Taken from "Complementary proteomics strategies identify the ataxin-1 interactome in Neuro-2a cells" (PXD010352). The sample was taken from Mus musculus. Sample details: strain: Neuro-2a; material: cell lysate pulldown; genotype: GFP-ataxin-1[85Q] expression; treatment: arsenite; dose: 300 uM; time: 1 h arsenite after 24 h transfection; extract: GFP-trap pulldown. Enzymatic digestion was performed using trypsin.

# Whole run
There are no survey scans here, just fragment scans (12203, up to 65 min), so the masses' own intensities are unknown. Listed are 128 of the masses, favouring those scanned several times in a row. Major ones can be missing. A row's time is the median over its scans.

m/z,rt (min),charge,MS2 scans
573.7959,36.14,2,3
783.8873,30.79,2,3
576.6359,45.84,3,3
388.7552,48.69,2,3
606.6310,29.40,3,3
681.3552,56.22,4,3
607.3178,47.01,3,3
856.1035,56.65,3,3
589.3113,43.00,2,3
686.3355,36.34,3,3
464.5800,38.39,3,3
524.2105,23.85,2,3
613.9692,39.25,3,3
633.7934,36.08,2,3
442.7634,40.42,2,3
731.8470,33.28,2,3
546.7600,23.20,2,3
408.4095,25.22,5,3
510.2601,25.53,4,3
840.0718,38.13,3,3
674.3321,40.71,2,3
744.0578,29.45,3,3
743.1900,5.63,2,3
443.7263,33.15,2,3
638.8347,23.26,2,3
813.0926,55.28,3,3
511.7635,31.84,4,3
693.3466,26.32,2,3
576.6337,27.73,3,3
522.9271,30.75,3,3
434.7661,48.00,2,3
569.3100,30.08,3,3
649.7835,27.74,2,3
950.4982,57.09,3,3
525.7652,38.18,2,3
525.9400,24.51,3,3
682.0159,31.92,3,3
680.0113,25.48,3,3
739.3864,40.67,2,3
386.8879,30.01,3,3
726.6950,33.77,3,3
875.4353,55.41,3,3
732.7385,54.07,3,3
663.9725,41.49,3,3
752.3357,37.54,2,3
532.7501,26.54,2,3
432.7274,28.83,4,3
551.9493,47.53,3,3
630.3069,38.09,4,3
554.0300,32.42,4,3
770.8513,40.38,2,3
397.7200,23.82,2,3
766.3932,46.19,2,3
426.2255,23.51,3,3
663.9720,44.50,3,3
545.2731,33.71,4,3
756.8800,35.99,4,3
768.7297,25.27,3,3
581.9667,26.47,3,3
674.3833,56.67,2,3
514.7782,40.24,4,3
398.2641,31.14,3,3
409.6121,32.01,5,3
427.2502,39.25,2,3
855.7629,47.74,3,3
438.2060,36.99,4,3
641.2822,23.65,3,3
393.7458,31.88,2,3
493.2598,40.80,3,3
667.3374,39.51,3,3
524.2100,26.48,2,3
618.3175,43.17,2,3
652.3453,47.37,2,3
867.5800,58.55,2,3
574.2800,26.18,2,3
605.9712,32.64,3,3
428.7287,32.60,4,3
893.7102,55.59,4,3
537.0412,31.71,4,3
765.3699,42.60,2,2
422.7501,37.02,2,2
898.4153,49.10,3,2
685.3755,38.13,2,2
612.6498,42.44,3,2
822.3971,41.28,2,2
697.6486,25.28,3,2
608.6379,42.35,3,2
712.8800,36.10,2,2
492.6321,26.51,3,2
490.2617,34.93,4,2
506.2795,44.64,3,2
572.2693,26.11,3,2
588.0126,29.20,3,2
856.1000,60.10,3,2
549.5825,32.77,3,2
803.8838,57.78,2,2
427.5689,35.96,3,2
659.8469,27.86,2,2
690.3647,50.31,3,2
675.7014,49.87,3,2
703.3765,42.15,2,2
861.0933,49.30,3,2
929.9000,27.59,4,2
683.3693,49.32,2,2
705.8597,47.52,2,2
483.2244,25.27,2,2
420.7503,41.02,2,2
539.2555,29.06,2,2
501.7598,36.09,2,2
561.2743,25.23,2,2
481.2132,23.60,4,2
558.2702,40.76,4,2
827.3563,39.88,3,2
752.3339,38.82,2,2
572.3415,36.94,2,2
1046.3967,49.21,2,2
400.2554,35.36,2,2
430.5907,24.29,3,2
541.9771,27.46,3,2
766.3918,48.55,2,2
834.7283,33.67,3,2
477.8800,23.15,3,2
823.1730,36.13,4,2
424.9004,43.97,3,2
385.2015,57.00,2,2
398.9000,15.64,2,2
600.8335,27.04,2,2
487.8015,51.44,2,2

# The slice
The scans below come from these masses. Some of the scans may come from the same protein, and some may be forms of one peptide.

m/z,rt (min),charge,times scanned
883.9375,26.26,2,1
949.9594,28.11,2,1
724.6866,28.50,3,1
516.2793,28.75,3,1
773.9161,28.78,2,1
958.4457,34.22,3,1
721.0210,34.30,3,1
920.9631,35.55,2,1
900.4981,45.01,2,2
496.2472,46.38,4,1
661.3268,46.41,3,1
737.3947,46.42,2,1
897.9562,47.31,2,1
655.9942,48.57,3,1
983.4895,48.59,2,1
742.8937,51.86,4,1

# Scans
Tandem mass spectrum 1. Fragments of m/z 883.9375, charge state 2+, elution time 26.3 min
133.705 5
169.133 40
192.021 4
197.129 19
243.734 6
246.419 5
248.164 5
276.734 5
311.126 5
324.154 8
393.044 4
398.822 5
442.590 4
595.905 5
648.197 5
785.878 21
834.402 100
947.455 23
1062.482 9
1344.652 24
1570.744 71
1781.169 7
Peptide candidates:
#1 VPPEGPKDTASSANGPSR [very likely, 90%]
Peak assignments: 834.402 = y17++; 1570.744 = y16; 169.133 = a2; 1344.652 = y14; 947.455 = y10; 785.878 = y16++; 197.129 = b2; 1062.482 = y11; 324.154 = internal-PPE

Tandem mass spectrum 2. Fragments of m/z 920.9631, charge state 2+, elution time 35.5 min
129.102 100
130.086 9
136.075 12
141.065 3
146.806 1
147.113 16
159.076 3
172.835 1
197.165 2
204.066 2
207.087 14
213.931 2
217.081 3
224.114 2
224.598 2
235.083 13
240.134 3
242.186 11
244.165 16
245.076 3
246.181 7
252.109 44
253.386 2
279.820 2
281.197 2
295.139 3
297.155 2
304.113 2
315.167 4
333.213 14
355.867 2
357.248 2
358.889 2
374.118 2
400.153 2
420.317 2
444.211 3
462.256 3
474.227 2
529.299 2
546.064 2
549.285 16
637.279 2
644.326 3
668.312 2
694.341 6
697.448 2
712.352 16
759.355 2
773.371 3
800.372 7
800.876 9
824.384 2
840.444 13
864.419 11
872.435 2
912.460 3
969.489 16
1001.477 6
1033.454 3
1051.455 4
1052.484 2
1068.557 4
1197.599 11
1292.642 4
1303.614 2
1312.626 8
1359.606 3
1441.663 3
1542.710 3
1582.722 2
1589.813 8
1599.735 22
Peptide candidates:
#1 LKGTEDEVEKYSESVK [near certain, 99%]
Peak assignments: 129.102 = y1-H2O; 1599.735 = y14; 969.489 = y8; 712.352 = y6; 147.113 = y1; 549.285 = y5; 333.213 = y3; 840.444 = y7; 136.075 = imm. Y; 864.419 = y15++; 1197.599 = y10; 242.186 = b2; 130.086 = y1-NH3; 800.876 = y14++ isotope; 1312.626 = y11; 246.181 = y2; 800.372 = y14++; 1001.477 = b9; 694.341 = y6-H2O; 1068.557 = y9; 1292.642 = b11; 1441.663 = y12; 644.326 = b6; 217.081 = internal-SE; 1542.710 = y13; 462.256 = y4; 245.076 = internal-ED; 773.371 = b7; 141.065 = internal-GT-H2O; 159.076 = internal-GT; 1582.722 = y14-NH3; 529.299 = b5; 872.435 = b8; 304.113 = internal-SES; 374.118 = internal-EDE; 281.197 = b3-H2O

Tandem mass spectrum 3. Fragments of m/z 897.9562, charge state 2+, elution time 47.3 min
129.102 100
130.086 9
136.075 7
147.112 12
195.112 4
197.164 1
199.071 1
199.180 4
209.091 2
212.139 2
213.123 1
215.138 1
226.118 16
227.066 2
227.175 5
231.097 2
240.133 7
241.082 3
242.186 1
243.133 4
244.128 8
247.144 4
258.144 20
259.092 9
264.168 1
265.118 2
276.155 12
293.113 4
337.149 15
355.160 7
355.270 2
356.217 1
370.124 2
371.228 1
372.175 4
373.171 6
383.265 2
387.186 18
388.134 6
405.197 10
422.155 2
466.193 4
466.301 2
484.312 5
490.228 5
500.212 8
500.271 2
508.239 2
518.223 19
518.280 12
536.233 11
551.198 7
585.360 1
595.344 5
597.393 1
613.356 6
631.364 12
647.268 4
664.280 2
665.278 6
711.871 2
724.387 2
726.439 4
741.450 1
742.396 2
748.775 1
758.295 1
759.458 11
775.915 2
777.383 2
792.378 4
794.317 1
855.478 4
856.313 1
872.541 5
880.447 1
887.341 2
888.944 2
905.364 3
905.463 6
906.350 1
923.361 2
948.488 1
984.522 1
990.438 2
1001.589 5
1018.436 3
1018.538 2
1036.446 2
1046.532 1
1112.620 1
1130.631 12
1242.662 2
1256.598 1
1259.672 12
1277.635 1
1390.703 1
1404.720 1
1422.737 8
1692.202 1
Peptide candidates:
#1 EDKYEEEIKLLEEK [near certain, 99%]
Peak assignments: 129.102 = y1-H2O; 258.144 = y2-H2O; 518.223 = b4-H2O; 387.186 = y3-H2O; 518.280 = y4; 1259.672 = y10; 631.364 = y5; 147.112 = y1; 276.155 = y2; 1130.631 = y9; 536.233 = b4; 759.458 = y6; 405.197 = y3; 130.086 = y1-NH3; 259.092 = internal-EE; 1422.737 = y11; 244.128 = internal-DK; 355.160 = b3-H2O; 551.198 = internal-YEEE; 136.075 = imm. Y; 373.171 = b3; 665.278 = b5; 388.134 = internal-EEE; 613.356 = y5-H2O; 1001.589 = y8; 484.312 = internal-EIKL; 872.541 = y7; 227.175 = internal-LL; 243.133 = internal-EI; 293.113 = internal-YE; 199.180 = internal-LL-CO; 647.268 = b5-H2O; 372.175 = internal-EEI; 1018.436 = b8-H2O; 241.082 = internal-EE-H2O; 265.118 = internal-YE-CO; 923.361 = b7; 422.155 = internal-YEE; 508.239 = a4; 500.271 = y4-H2O; 1036.446 = b8; 355.270 = internal-IKL; 370.124 = internal-EEE-H2O; 227.066 = b2-H2O; 775.915 = y12++; 888.944 = precursor-H2O++; 231.097 = internal-EE-CO; 711.871 = y11++; 1404.720 = y11-H2O; 1277.635 = b10; 356.217 = internal-LLE; 1390.703 = b11; 741.450 = y6-H2O; 794.317 = b6; 1112.620 = y9-H2O; 242.186 = internal-IK; 371.228 = internal-EIK; 215.138 = internal-EI-CO

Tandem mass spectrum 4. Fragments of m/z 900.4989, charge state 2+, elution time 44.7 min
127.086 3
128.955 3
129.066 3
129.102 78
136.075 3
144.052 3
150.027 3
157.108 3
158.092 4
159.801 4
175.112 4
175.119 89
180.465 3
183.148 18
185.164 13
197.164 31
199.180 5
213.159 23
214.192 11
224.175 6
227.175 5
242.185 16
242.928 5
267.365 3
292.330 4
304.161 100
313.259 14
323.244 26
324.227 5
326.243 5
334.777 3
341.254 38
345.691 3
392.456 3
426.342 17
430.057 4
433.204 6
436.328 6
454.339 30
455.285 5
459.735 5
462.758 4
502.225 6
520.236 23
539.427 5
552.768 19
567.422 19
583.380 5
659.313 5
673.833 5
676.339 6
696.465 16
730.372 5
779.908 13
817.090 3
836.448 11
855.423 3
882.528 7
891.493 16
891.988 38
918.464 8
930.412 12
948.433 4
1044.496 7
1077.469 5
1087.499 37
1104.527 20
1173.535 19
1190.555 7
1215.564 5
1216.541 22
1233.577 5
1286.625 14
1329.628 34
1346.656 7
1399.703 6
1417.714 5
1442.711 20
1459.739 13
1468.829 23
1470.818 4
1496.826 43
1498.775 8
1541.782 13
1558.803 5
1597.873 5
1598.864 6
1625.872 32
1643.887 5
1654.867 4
Peptide candidates:
#1 KLVILEGELERSEER [near certain, 99%]
Peak assignments: 304.161 = y2; 175.119 = y1; 1496.826 = b13; 891.988 = precursor-NH3++; 341.254 = b3; 1087.499 = y9-NH3; 1329.628 = y11-NH3; 1625.872 = b14; 454.339 = b4; 323.244 = b3-H2O; 213.159 = internal-LV; 520.236 = y4; 1468.829 = a13; 1216.541 = y10-NH3; 1442.711 = y12-NH3; 1104.527 = y9; 552.768 = y9++; 567.422 = b5; 426.342 = a4; 696.465 = b6; 891.493 = precursor-H2O++; 242.185 = b2; 313.259 = a3; 779.908 = y13++; 185.164 = internal-LV-CO; 1541.782 = y13-NH3; 1459.739 = y12; 836.448 = y14++; 214.192 = a2; 918.464 = y7; 882.528 = b8; 1346.656 = y11; 676.339 = y5; 224.175 = b2-H2O; 502.225 = y4-H2O; 433.204 = y3; 436.328 = b4-H2O; 1598.864 = a14 isotope; 227.175 = internal-IL; 326.243 = internal-LVI; 1558.803 = y13; 539.427 = a5; 730.372 = y12++; 459.735 = y7++; 324.227 = b3-NH3; 673.833 = y11++; 1597.873 = a14; 455.285 = internal-VILE; 659.313 = y5-NH3; 1215.564 = y10-H2O; 199.180 = internal-IL-CO; 1233.577 = y10; 1654.867 = y14-NH3; 158.092 = y1-NH3; 157.108 = y1-H2O

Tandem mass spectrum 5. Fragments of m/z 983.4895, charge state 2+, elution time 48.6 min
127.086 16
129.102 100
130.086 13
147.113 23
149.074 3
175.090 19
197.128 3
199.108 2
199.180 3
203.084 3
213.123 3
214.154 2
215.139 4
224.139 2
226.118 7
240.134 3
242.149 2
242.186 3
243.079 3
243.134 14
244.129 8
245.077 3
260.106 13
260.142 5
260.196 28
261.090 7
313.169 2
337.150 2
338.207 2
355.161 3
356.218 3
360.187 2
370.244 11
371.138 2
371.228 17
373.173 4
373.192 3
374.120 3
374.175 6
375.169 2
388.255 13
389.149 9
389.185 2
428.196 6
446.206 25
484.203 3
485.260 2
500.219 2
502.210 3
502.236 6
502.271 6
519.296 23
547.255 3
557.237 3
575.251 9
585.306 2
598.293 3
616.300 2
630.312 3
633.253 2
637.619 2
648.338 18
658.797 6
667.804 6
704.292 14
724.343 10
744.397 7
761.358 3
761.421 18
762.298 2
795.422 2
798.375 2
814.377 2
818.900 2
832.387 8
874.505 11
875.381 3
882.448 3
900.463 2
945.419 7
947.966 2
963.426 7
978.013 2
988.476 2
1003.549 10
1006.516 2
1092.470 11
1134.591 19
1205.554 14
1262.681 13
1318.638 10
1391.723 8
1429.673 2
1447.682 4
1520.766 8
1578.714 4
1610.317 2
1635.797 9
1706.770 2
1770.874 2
Peptide candidates:
#1 AMKDEEKMEILEMQLK [near certain, 99%]
Peak assignments: 129.102 = y1-H2O; 260.196 = y2; 446.206 = b4; 519.296 = y4; 147.113 = y1; 1134.591 = y9; 175.090 = a2; 761.421 = y6; 648.338 = y5; 371.228 = y3-NH3; 1205.554 = b10; 243.134 = internal-EI; 704.292 = b6; 260.106 = internal-MQ; 130.086 = y1-NH3; 1262.681 = y10; 388.255 = y3; 1092.470 = b9; 874.505 = y7; 370.244 = y3-H2O; 1003.549 = y8; 1318.638 = b11; 724.343 = b12++; 1635.797 = y13; 575.251 = b5; 389.149 = internal-EMQ; 1520.766 = y12; 832.387 = b7; 244.129 = internal-KD; 1391.723 = y11; 945.419 = b8-H2O; 261.090 = internal-ME; 963.426 = b8; 744.397 = y6-NH3; 374.175 = internal-MEI; 428.196 = b4-H2O; 502.236 = internal-LEMQ; 502.271 = internal-KMEI; 260.142 = internal-MK; 373.173 = internal-KDE; 1447.682 = b12; 215.139 = internal-EI-CO; 1578.714 = b13; 373.192 = internal-MQL; 203.084 = b2; 355.161 = internal-KDE-H2O; 243.079 = internal-ME-H2O; 245.077 = internal-DE; 882.448 = y14++; 356.218 = internal-EIL; 547.255 = a5; 242.186 = y2-H2O; 557.237 = b5-H2O; 502.210 = internal-KDEE; 374.120 = internal-DEE; 1706.770 = b14; 814.377 = b7-H2O; 1429.673 = b12-H2O; 485.260 = internal-EILE; 371.138 = internal-EMQ-H2O; 375.169 = internal-MKD; 214.154 = internal-QL-CO; 947.966 = y15++; 389.185 = internal-EKM; 313.169 = b3-H2O; 338.207 = internal-EIL-H2O; 242.149 = internal-QL

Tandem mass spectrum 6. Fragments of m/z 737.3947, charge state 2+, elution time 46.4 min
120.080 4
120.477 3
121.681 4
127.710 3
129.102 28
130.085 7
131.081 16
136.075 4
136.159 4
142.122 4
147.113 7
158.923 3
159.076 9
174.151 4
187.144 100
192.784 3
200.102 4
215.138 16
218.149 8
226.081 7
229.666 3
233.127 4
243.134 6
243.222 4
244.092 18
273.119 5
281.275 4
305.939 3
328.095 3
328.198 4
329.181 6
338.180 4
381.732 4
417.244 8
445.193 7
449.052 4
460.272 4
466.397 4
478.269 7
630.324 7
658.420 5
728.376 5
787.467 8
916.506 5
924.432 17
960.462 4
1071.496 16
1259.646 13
Peptide candidates:
#1 TIDDLEEKLAQAK [near certain, 99%]
Peak assignments: 187.144 = a2; 129.102 = y1-H2O; 215.138 = b2; 1259.646 = y11; 417.244 = y4; 787.467 = y7; 218.149 = y2; 630.324 = y11++; 130.085 = y1-NH3; 445.193 = b4; 147.113 = y1; 243.134 = internal-LE; 329.181 = y3-NH3; 658.420 = y6; 916.506 = y8; 200.102 = internal-AQ; 328.198 = y3-H2O

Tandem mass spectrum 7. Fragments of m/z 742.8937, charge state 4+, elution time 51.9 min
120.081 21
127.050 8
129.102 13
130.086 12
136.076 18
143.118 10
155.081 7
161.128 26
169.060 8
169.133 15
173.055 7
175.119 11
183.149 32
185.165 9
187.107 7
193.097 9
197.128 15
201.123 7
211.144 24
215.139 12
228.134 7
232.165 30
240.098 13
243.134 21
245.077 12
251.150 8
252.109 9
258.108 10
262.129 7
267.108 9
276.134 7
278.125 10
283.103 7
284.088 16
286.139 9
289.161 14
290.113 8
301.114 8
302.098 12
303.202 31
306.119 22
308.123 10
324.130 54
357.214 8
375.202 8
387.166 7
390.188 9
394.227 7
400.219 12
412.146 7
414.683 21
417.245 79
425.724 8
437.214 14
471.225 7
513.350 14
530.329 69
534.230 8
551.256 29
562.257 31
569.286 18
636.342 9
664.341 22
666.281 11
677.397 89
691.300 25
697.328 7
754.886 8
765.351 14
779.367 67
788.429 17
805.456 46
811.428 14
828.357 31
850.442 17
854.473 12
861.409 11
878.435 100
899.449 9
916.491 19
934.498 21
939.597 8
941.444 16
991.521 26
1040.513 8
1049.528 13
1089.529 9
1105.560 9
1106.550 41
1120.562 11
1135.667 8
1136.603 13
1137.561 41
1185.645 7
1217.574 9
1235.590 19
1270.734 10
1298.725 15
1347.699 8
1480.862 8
Peptide candidates:
#1 EGHPIYPQLRPGYIPIPVLHEGSENR [very likely, 90%]
Peak assignments: 324.130 = b3; 1137.561 = y10; 828.357 = y7; 562.257 = y5; 691.300 = y6; 664.341 = b12-H2O++; 306.119 = b3-H2O; 414.683 = y7++; 916.491 = b16++; 136.076 = imm. Y; 569.286 = y10++; 941.444 = y8; 289.161 = y2; 437.214 = internal-LHEG; 811.428 = b14++; 1136.603 = y20++; 175.119 = y1; 169.060 = b2-H2O; 1347.699 = y12; 754.886 = b13++; 1040.513 = y9; 697.328 = b6; 471.225 = y8++

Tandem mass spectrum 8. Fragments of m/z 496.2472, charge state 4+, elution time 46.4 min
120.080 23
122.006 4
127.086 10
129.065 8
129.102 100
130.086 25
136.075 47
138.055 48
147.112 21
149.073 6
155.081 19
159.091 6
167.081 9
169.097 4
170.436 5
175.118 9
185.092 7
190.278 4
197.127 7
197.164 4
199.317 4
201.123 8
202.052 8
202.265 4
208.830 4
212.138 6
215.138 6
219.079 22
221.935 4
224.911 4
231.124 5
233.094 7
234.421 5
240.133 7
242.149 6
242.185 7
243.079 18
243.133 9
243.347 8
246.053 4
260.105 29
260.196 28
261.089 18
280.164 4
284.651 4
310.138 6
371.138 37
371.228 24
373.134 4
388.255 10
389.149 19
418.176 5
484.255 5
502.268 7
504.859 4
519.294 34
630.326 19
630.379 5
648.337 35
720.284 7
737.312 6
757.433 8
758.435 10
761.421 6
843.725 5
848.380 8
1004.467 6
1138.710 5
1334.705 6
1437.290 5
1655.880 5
Compared with scan 5, this peptide measures about 16.00 Da heavier. Shared peaks include scan 5's y1, y2, y3, y4, y5 and y6. Moved by the same mass: scan 5's b2 to 219.079, b6 to 720.284, b7 to 848.380.
Peptide candidates:
#1 AM[Oxidation]KDEEKMEILEMQLK [near certain, 99%]
Peak assignments: 129.102 = y1-H2O; 371.138 = internal-EMQ-H2O; 648.337 = y5; 519.294 = y4; 260.196 = y2; 130.086 = y1-NH3; 371.228 = y3-NH3; 219.079 = b2; 147.112 = y1; 630.326 = y5-H2O; 389.149 = internal-EMQ; 155.081 = b2-CH4SO; 388.255 = y3; 848.380 = b7; 720.284 = b6; 242.185 = y2-H2O; 502.268 = y4-NH3; 761.421 = y6

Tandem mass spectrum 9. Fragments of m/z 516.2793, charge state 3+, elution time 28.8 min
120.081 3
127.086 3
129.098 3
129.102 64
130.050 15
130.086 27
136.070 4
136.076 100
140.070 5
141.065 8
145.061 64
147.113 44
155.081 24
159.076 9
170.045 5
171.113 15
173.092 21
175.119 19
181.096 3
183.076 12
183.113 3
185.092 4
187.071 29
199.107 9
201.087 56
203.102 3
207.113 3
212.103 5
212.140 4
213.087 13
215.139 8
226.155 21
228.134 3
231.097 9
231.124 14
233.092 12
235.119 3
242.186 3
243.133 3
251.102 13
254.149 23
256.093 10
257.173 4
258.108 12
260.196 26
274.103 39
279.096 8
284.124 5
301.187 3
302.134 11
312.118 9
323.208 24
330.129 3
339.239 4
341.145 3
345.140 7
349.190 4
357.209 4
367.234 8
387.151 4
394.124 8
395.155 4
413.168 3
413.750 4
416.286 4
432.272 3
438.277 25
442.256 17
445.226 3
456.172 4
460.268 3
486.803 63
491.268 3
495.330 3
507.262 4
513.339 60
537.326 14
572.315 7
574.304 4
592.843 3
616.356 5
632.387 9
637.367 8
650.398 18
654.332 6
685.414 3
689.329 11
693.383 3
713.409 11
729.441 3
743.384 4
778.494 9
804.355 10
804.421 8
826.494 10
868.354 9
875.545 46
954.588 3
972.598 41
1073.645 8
Peptide candidates:
#1 SGEAETPPKHPGVLK [near certain, 99%]
Peak assignments: 129.102 = y1-H2O; 145.061 = b2; 486.803 = y9++; 513.339 = y5; 875.545 = y8; 147.113 = y1; 972.598 = y9; 274.103 = b3; 130.086 = y1-NH3; 260.196 = y2; 438.277 = y8++; 323.208 = internal-PPK; 254.149 = internal-PGV; 650.398 = y6; 537.326 = y10++; 258.108 = internal-GEA; 302.134 = internal-AET; 256.093 = b3-H2O; 778.494 = y7; 312.118 = internal-EAE-H2O; 367.234 = internal-PGVL; 1073.645 = y10; 637.367 = y12++; 345.140 = b4; 616.356 = internal-PKHPGV; 284.124 = internal-AET-H2O; 416.286 = y4; 257.173 = y5++; 456.172 = b5-H2O; 387.151 = internal-GEAE; 460.268 = internal-PPKH; 592.843 = y11-H2O++; 330.129 = internal-EAE; 242.186 = y2-H2O

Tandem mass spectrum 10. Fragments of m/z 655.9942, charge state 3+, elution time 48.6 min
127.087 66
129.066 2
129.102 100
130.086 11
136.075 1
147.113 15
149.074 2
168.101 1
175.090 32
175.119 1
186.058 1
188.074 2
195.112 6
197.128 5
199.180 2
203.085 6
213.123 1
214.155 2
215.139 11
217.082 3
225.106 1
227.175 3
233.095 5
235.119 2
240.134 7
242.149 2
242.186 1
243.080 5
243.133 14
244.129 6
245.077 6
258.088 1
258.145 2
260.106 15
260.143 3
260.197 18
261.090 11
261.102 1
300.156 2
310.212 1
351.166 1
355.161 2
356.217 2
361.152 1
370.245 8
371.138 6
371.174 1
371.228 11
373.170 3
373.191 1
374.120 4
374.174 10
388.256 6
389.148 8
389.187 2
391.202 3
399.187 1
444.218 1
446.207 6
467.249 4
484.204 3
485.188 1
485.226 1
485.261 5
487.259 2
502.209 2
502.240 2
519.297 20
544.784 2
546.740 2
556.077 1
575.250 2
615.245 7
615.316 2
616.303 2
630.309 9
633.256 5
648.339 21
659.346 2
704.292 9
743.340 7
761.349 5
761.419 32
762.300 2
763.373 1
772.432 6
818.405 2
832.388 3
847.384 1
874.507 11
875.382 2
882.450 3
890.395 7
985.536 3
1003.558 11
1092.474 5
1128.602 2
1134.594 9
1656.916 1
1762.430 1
The same neutral mass as scan 5, at another charge and at about the same time. The peaks in common include scan 5's y3, y4, y5, y6, y7, y8, y9 and y14++.
Peptide candidates:
#1 AMKDEEKMEILEMQLK [near certain, 99%]
Peak assignments: 129.102 = y1-H2O; 175.090 = a2; 761.419 = y6; 648.339 = y5; 519.297 = y4; 260.197 = y2; 147.113 = y1; 371.228 = y3-NH3; 874.507 = y7; 130.086 = y1-NH3; 1003.558 = y8; 374.174 = internal-MEI; 704.292 = b6; 1134.594 = y9; 389.148 = internal-EMQ; 370.245 = y3-H2O; 371.138 = internal-EMQ-H2O; 203.085 = b2; 388.256 = y3; 446.207 = b4; 1092.474 = b9; 485.261 = internal-EILE; 374.120 = internal-DEE; 373.170 = internal-KDE; 882.450 = y14++; 985.536 = y8-H2O; 832.388 = b7; 575.250 = b5; 355.161 = internal-KDE-H2O; 389.187 = internal-EKM; 818.405 = y13++; 546.740 = b9++; 356.217 = internal-EIL; 487.259 = internal-MEIL; 373.191 = internal-MQL; 242.186 = y2-H2O; 371.174 = internal-EKM-H2O

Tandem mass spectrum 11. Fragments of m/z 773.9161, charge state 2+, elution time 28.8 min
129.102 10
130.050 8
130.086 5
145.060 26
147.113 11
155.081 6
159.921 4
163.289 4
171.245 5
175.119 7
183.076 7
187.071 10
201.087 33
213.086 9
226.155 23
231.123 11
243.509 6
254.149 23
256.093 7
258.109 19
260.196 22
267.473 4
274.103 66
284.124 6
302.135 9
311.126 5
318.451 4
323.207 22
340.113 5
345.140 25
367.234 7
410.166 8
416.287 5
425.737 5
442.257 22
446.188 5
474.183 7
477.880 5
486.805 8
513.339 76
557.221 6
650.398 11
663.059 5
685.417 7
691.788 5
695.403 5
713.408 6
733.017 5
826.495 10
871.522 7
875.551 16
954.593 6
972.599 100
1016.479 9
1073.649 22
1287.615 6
Same neutral mass as scan 9, at another charge and at about the same time. The peaks in common include scan 9's y2, y4, y5, y6, y8, y9, y9++ and y10.
Peptide candidates:
#1 SGEAETPPKHPGVLK [near certain, 99%]
Peak assignments: 972.599 = y9; 513.339 = y5; 274.103 = b3; 201.087 = internal-EA; 145.060 = b2; 345.140 = b4; 254.149 = internal-PGV; 226.155 = internal-PK; 260.196 = y2; 1073.649 = y10; 323.207 = internal-PPK; 258.109 = internal-GEA; 875.551 = y8; 650.398 = y6; 147.113 = y1; 187.071 = internal-GE; 129.102 = y1-H2O; 1016.479 = b10-H2O; 302.135 = internal-AET; 486.805 = y9++; 474.183 = b5; 256.093 = b3-H2O; 183.076 = internal-EA-H2O; 367.234 = internal-PGVL; 155.081 = internal-PG; 284.124 = internal-AET-H2O; 557.221 = b6-H2O; 446.188 = a5; 130.086 = y1-NH3; 416.287 = y4

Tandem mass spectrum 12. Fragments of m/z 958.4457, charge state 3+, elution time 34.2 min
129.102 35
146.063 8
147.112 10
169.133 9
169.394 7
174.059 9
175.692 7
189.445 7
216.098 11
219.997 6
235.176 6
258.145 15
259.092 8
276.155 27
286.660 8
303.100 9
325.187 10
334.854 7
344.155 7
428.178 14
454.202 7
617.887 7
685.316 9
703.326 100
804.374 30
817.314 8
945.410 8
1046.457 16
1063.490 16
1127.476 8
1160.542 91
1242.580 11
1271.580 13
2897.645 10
Peptide candidates:
#1 [Acetyl]-MEEGGRDKTPVQSQQPSATTPSGADEK [very likely, 90%]
Peak assignments: 703.326 = y7; 1160.542 = y12; 129.102 = y1-H2O; 804.374 = y8; 276.155 = y2; 1046.457 = b9; 1063.490 = y11; 258.145 = y2-H2O; 428.178 = internal-PSGAD; 1271.580 = y13-NH3; 1242.580 = b11; 216.098 = internal-QS; 325.187 = internal-PVQ; 147.112 = y1; 685.316 = y7-H2O; 303.100 = b2; 174.059 = b1; 945.410 = b8; 817.314 = b7; 259.092 = internal-EE; 146.063 = a1; 344.155 = internal-QSQ

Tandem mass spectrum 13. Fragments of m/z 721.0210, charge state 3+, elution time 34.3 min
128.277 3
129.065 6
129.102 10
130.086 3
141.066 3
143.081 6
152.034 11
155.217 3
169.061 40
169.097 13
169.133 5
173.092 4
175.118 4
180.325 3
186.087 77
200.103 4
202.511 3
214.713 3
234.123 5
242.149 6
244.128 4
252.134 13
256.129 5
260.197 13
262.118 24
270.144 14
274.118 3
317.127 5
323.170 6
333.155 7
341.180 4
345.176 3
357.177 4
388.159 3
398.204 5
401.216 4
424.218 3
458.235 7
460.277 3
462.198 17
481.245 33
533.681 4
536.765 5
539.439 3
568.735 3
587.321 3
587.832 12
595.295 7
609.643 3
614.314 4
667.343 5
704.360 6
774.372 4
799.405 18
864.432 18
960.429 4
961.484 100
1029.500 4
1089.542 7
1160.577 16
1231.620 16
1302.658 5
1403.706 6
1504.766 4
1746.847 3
Peptide candidates:
#1 GQMPATATTAAAQPPTAHGPER [near certain, 99%]
Peak assignments: 961.484 = y9; 186.087 = b2; 169.061 = b2-NH3; 481.245 = y9++; 864.432 = y8; 1231.620 = y12; 1160.577 = y11; 270.144 = internal-PAT; 169.097 = internal-PA; 252.134 = internal-PAT-H2O; 458.235 = y4; 595.295 = y5; 1089.542 = y10; 1403.706 = y14; 323.170 = internal-QPP; 143.081 = internal-AA; 317.127 = b3; 1302.658 = y13; 536.765 = y10-NH3++; 401.216 = y3; 175.118 = y1; 244.128 = internal-ATA; 173.092 = internal-AT; 200.103 = internal-AQ; 341.180 = internal-PATA; 424.218 = internal-QPPT; 345.176 = internal-ATAT

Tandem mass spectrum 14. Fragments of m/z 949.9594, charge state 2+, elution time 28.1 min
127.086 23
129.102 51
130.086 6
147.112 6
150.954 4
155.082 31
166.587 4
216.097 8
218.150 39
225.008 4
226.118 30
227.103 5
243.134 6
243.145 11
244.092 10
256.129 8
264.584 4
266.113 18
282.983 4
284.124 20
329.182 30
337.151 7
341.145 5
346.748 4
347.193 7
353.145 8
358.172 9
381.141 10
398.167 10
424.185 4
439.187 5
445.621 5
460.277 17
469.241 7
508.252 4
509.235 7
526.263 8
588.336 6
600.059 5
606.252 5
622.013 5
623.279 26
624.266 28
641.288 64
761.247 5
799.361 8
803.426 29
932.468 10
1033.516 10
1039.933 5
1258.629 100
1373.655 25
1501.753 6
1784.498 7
Peptide candidates:
#1 GPENKDPQTESQQLEAK [near certain, 99%]
Peak assignments: 1258.629 = y11; 641.288 = b6; 129.102 = y1-H2O; 218.150 = y2; 155.082 = b2; 329.182 = y3-H2O; 226.118 = internal-PQ; 803.426 = y7; 624.266 = b6-NH3; 623.279 = b6-H2O; 1373.655 = y12; 127.086 = a2; 284.124 = b3; 266.113 = b3-H2O; 460.277 = y4; 243.145 = internal-NK; 381.141 = b4-NH3; 932.468 = y8; 398.167 = b4; 244.092 = internal-EN; 1033.516 = y9; 358.172 = internal-NKD; 256.129 = a3; 216.097 = internal-SQ; 526.263 = b5; 469.241 = internal-PENK; 347.193 = y3; 509.235 = b5-NH3; 243.134 = internal-LE; 1501.753 = y13; 588.336 = y5; 147.112 = y1; 130.086 = y1-NH3; 341.145 = internal-PEN; 227.103 = internal-PE; 508.252 = b5-H2O

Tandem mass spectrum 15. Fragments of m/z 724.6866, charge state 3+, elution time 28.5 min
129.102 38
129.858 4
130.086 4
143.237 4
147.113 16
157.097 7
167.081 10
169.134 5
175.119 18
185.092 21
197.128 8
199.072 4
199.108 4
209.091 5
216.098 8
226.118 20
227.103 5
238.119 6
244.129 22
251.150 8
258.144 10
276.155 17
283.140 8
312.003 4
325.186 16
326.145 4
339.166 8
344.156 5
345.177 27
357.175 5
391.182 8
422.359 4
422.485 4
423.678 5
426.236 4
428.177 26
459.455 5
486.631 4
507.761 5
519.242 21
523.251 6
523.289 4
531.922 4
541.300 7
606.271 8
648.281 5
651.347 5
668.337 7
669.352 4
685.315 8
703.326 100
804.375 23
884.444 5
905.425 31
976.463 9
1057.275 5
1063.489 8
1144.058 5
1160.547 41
Compared with scan 12, the neutral mass is about 701.28 Da lighter. Shared peaks include that scan's y1, y2, y7, y8, y11 and y12. Shifted by that mass: that scan's b8 to 244.129 (b2 here), b9 to 345.177 (b3 here), b11 to 541.300 (b5 here).
Peptide candidates:
#1 DKTPVQSQQPSATTPSGADEK [near certain, 99%]
Peak assignments: 703.326 = y7; 1160.547 = y12; 129.102 = y1-H2O; 905.425 = y9; 345.177 = b3; 428.177 = internal-PSGAD; 804.375 = y8; 244.129 = b2; 185.092 = internal-PS; 519.242 = y5; 226.118 = b2-H2O; 276.155 = y2; 147.113 = y1; 325.186 = internal-PVQ; 258.144 = y2-H2O; 167.081 = internal-PS-H2O; 976.463 = y10; 216.098 = internal-QS; 1063.489 = y11; 197.128 = internal-PV; 685.315 = y7-H2O; 606.271 = y6; 391.182 = y3; 157.097 = internal-PS-CO; 668.337 = internal-PVQSQQ; 541.300 = b5; 523.251 = y11-H2O++; 344.156 = internal-QSQ; 651.347 = b6-H2O; 169.134 = internal-PV-CO; 227.103 = b2-NH3; 357.175 = internal-PSAT; 884.444 = b8; 523.289 = b5-H2O; 669.352 = b6; 199.108 = internal-TP; 326.145 = internal-QSQ-H2O; 130.086 = y1-NH3; 426.236 = internal-TPVQ

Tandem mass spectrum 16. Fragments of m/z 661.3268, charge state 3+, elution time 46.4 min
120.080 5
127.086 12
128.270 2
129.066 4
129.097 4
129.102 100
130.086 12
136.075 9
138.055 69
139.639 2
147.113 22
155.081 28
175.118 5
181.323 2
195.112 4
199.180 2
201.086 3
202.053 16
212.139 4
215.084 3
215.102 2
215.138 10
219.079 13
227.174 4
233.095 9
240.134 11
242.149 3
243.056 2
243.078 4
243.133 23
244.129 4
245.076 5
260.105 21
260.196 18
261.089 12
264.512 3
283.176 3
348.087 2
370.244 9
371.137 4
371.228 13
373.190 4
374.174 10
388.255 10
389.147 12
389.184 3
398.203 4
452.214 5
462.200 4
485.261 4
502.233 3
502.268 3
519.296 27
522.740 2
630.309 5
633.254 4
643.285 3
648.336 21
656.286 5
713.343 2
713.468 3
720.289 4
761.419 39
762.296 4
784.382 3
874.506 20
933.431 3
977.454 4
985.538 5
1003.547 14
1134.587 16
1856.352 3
The same neutral mass as scan 8, in a different charge state and at about the same time. The peaks in common include that scan's b2, b6, y1, y2, y3, y4, y5 and y6.
Peptide candidates:
#1 AM[Oxidation]KDEEKMEILEMQLK [near certain, 99%]
Peak assignments: 129.102 = y1-H2O; 761.419 = y6; 155.081 = b2-CH4SO; 519.296 = y4; 147.113 = y1; 648.336 = y5; 874.506 = y7; 260.196 = y2; 1134.587 = y9; 1003.547 = y8; 371.228 = y3-NH3; 219.079 = b2; 389.147 = internal-EMQ; 130.086 = y1-NH3; 374.174 = internal-MEI; 388.255 = y3; 370.244 = y3-H2O; 985.538 = y8-H2O; 656.286 = b6-CH4SO; 485.261 = internal-EILE; 720.289 = b6; 373.190 = internal-MQL; 398.203 = b4-CH4SO; 371.137 = internal-EMQ-H2O; 462.200 = b4; 784.382 = b7-CH4SO; 283.176 = b3-CH4SO; 389.184 = internal-EKM; 502.268 = y4-NH3; 502.233 = internal-LEMQ

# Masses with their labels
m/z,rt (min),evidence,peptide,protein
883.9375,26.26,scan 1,VPPEGPKDTASSANGPSR,Bag3
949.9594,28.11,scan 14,GPENKDPQTESQQLEAK,Bag3
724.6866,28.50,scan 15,DKTPVQSQQPSATTPSGADEK,Psmd2
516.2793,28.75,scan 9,SGEAETPPKHPGVLK,Bag3
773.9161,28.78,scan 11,SGEAETPPKHPGVLK,Bag3
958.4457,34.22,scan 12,[Acetyl]-MEEGGRDKTPVQSQQPSATTPSGADEK,Psmd2
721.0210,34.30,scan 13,GQMPATATTAAAQPPTAHGPER,Bag3
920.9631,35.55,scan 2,LKGTEDEVEKYSESVK,Tpm2
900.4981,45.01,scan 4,KLVILEGELERSEER,Tpm2
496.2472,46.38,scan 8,AM[Oxidation]KDEEKMEILEMQLK,Tpm4
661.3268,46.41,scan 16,AM[Oxidation]KDEEKMEILEMQLK,Tpm4
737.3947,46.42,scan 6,TIDDLEEKLAQAK,Tpm4
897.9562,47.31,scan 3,EDKYEEEIKLLEEK,Tpm2
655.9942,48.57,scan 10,AMKDEEKMEILEMQLK,Tpm4
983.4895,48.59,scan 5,AMKDEEKMEILEMQLK,Tpm4
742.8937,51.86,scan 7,EGHPIYPQLRPGYIPIPVLHEGSENR,Bag3

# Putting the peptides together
- Scans 1, 7, 9, 11, 13 and 14: 5 peptides of BAG family molecular chaperone regulator 3 (Bag3, Q9JLV1). These scans cover residues 56-73, 83-108, 155-176, 415-429 and 541-557 of its 577 residues.
- Scans 2, 3 and 4: 3 peptides of Tropomyosin beta chain (Tpm2, P58774). These scans cover residues 50-65, 168-182 and 218-231 of its 284 residues.
- Scans 5, 6, 8, 10 and 16: 2 peptides of Tropomyosin alpha-4 chain (Tpm4, Q6IRU2). These scans cover residues 98-113 and 216-228 of its 248 residues.
- Scans 12 and 15: 2 peptides of 26S proteasome non-ATPase regulatory subunit 2 (Psmd2, Q8VDM4). These scans cover residues 1-27 of its 908 residues.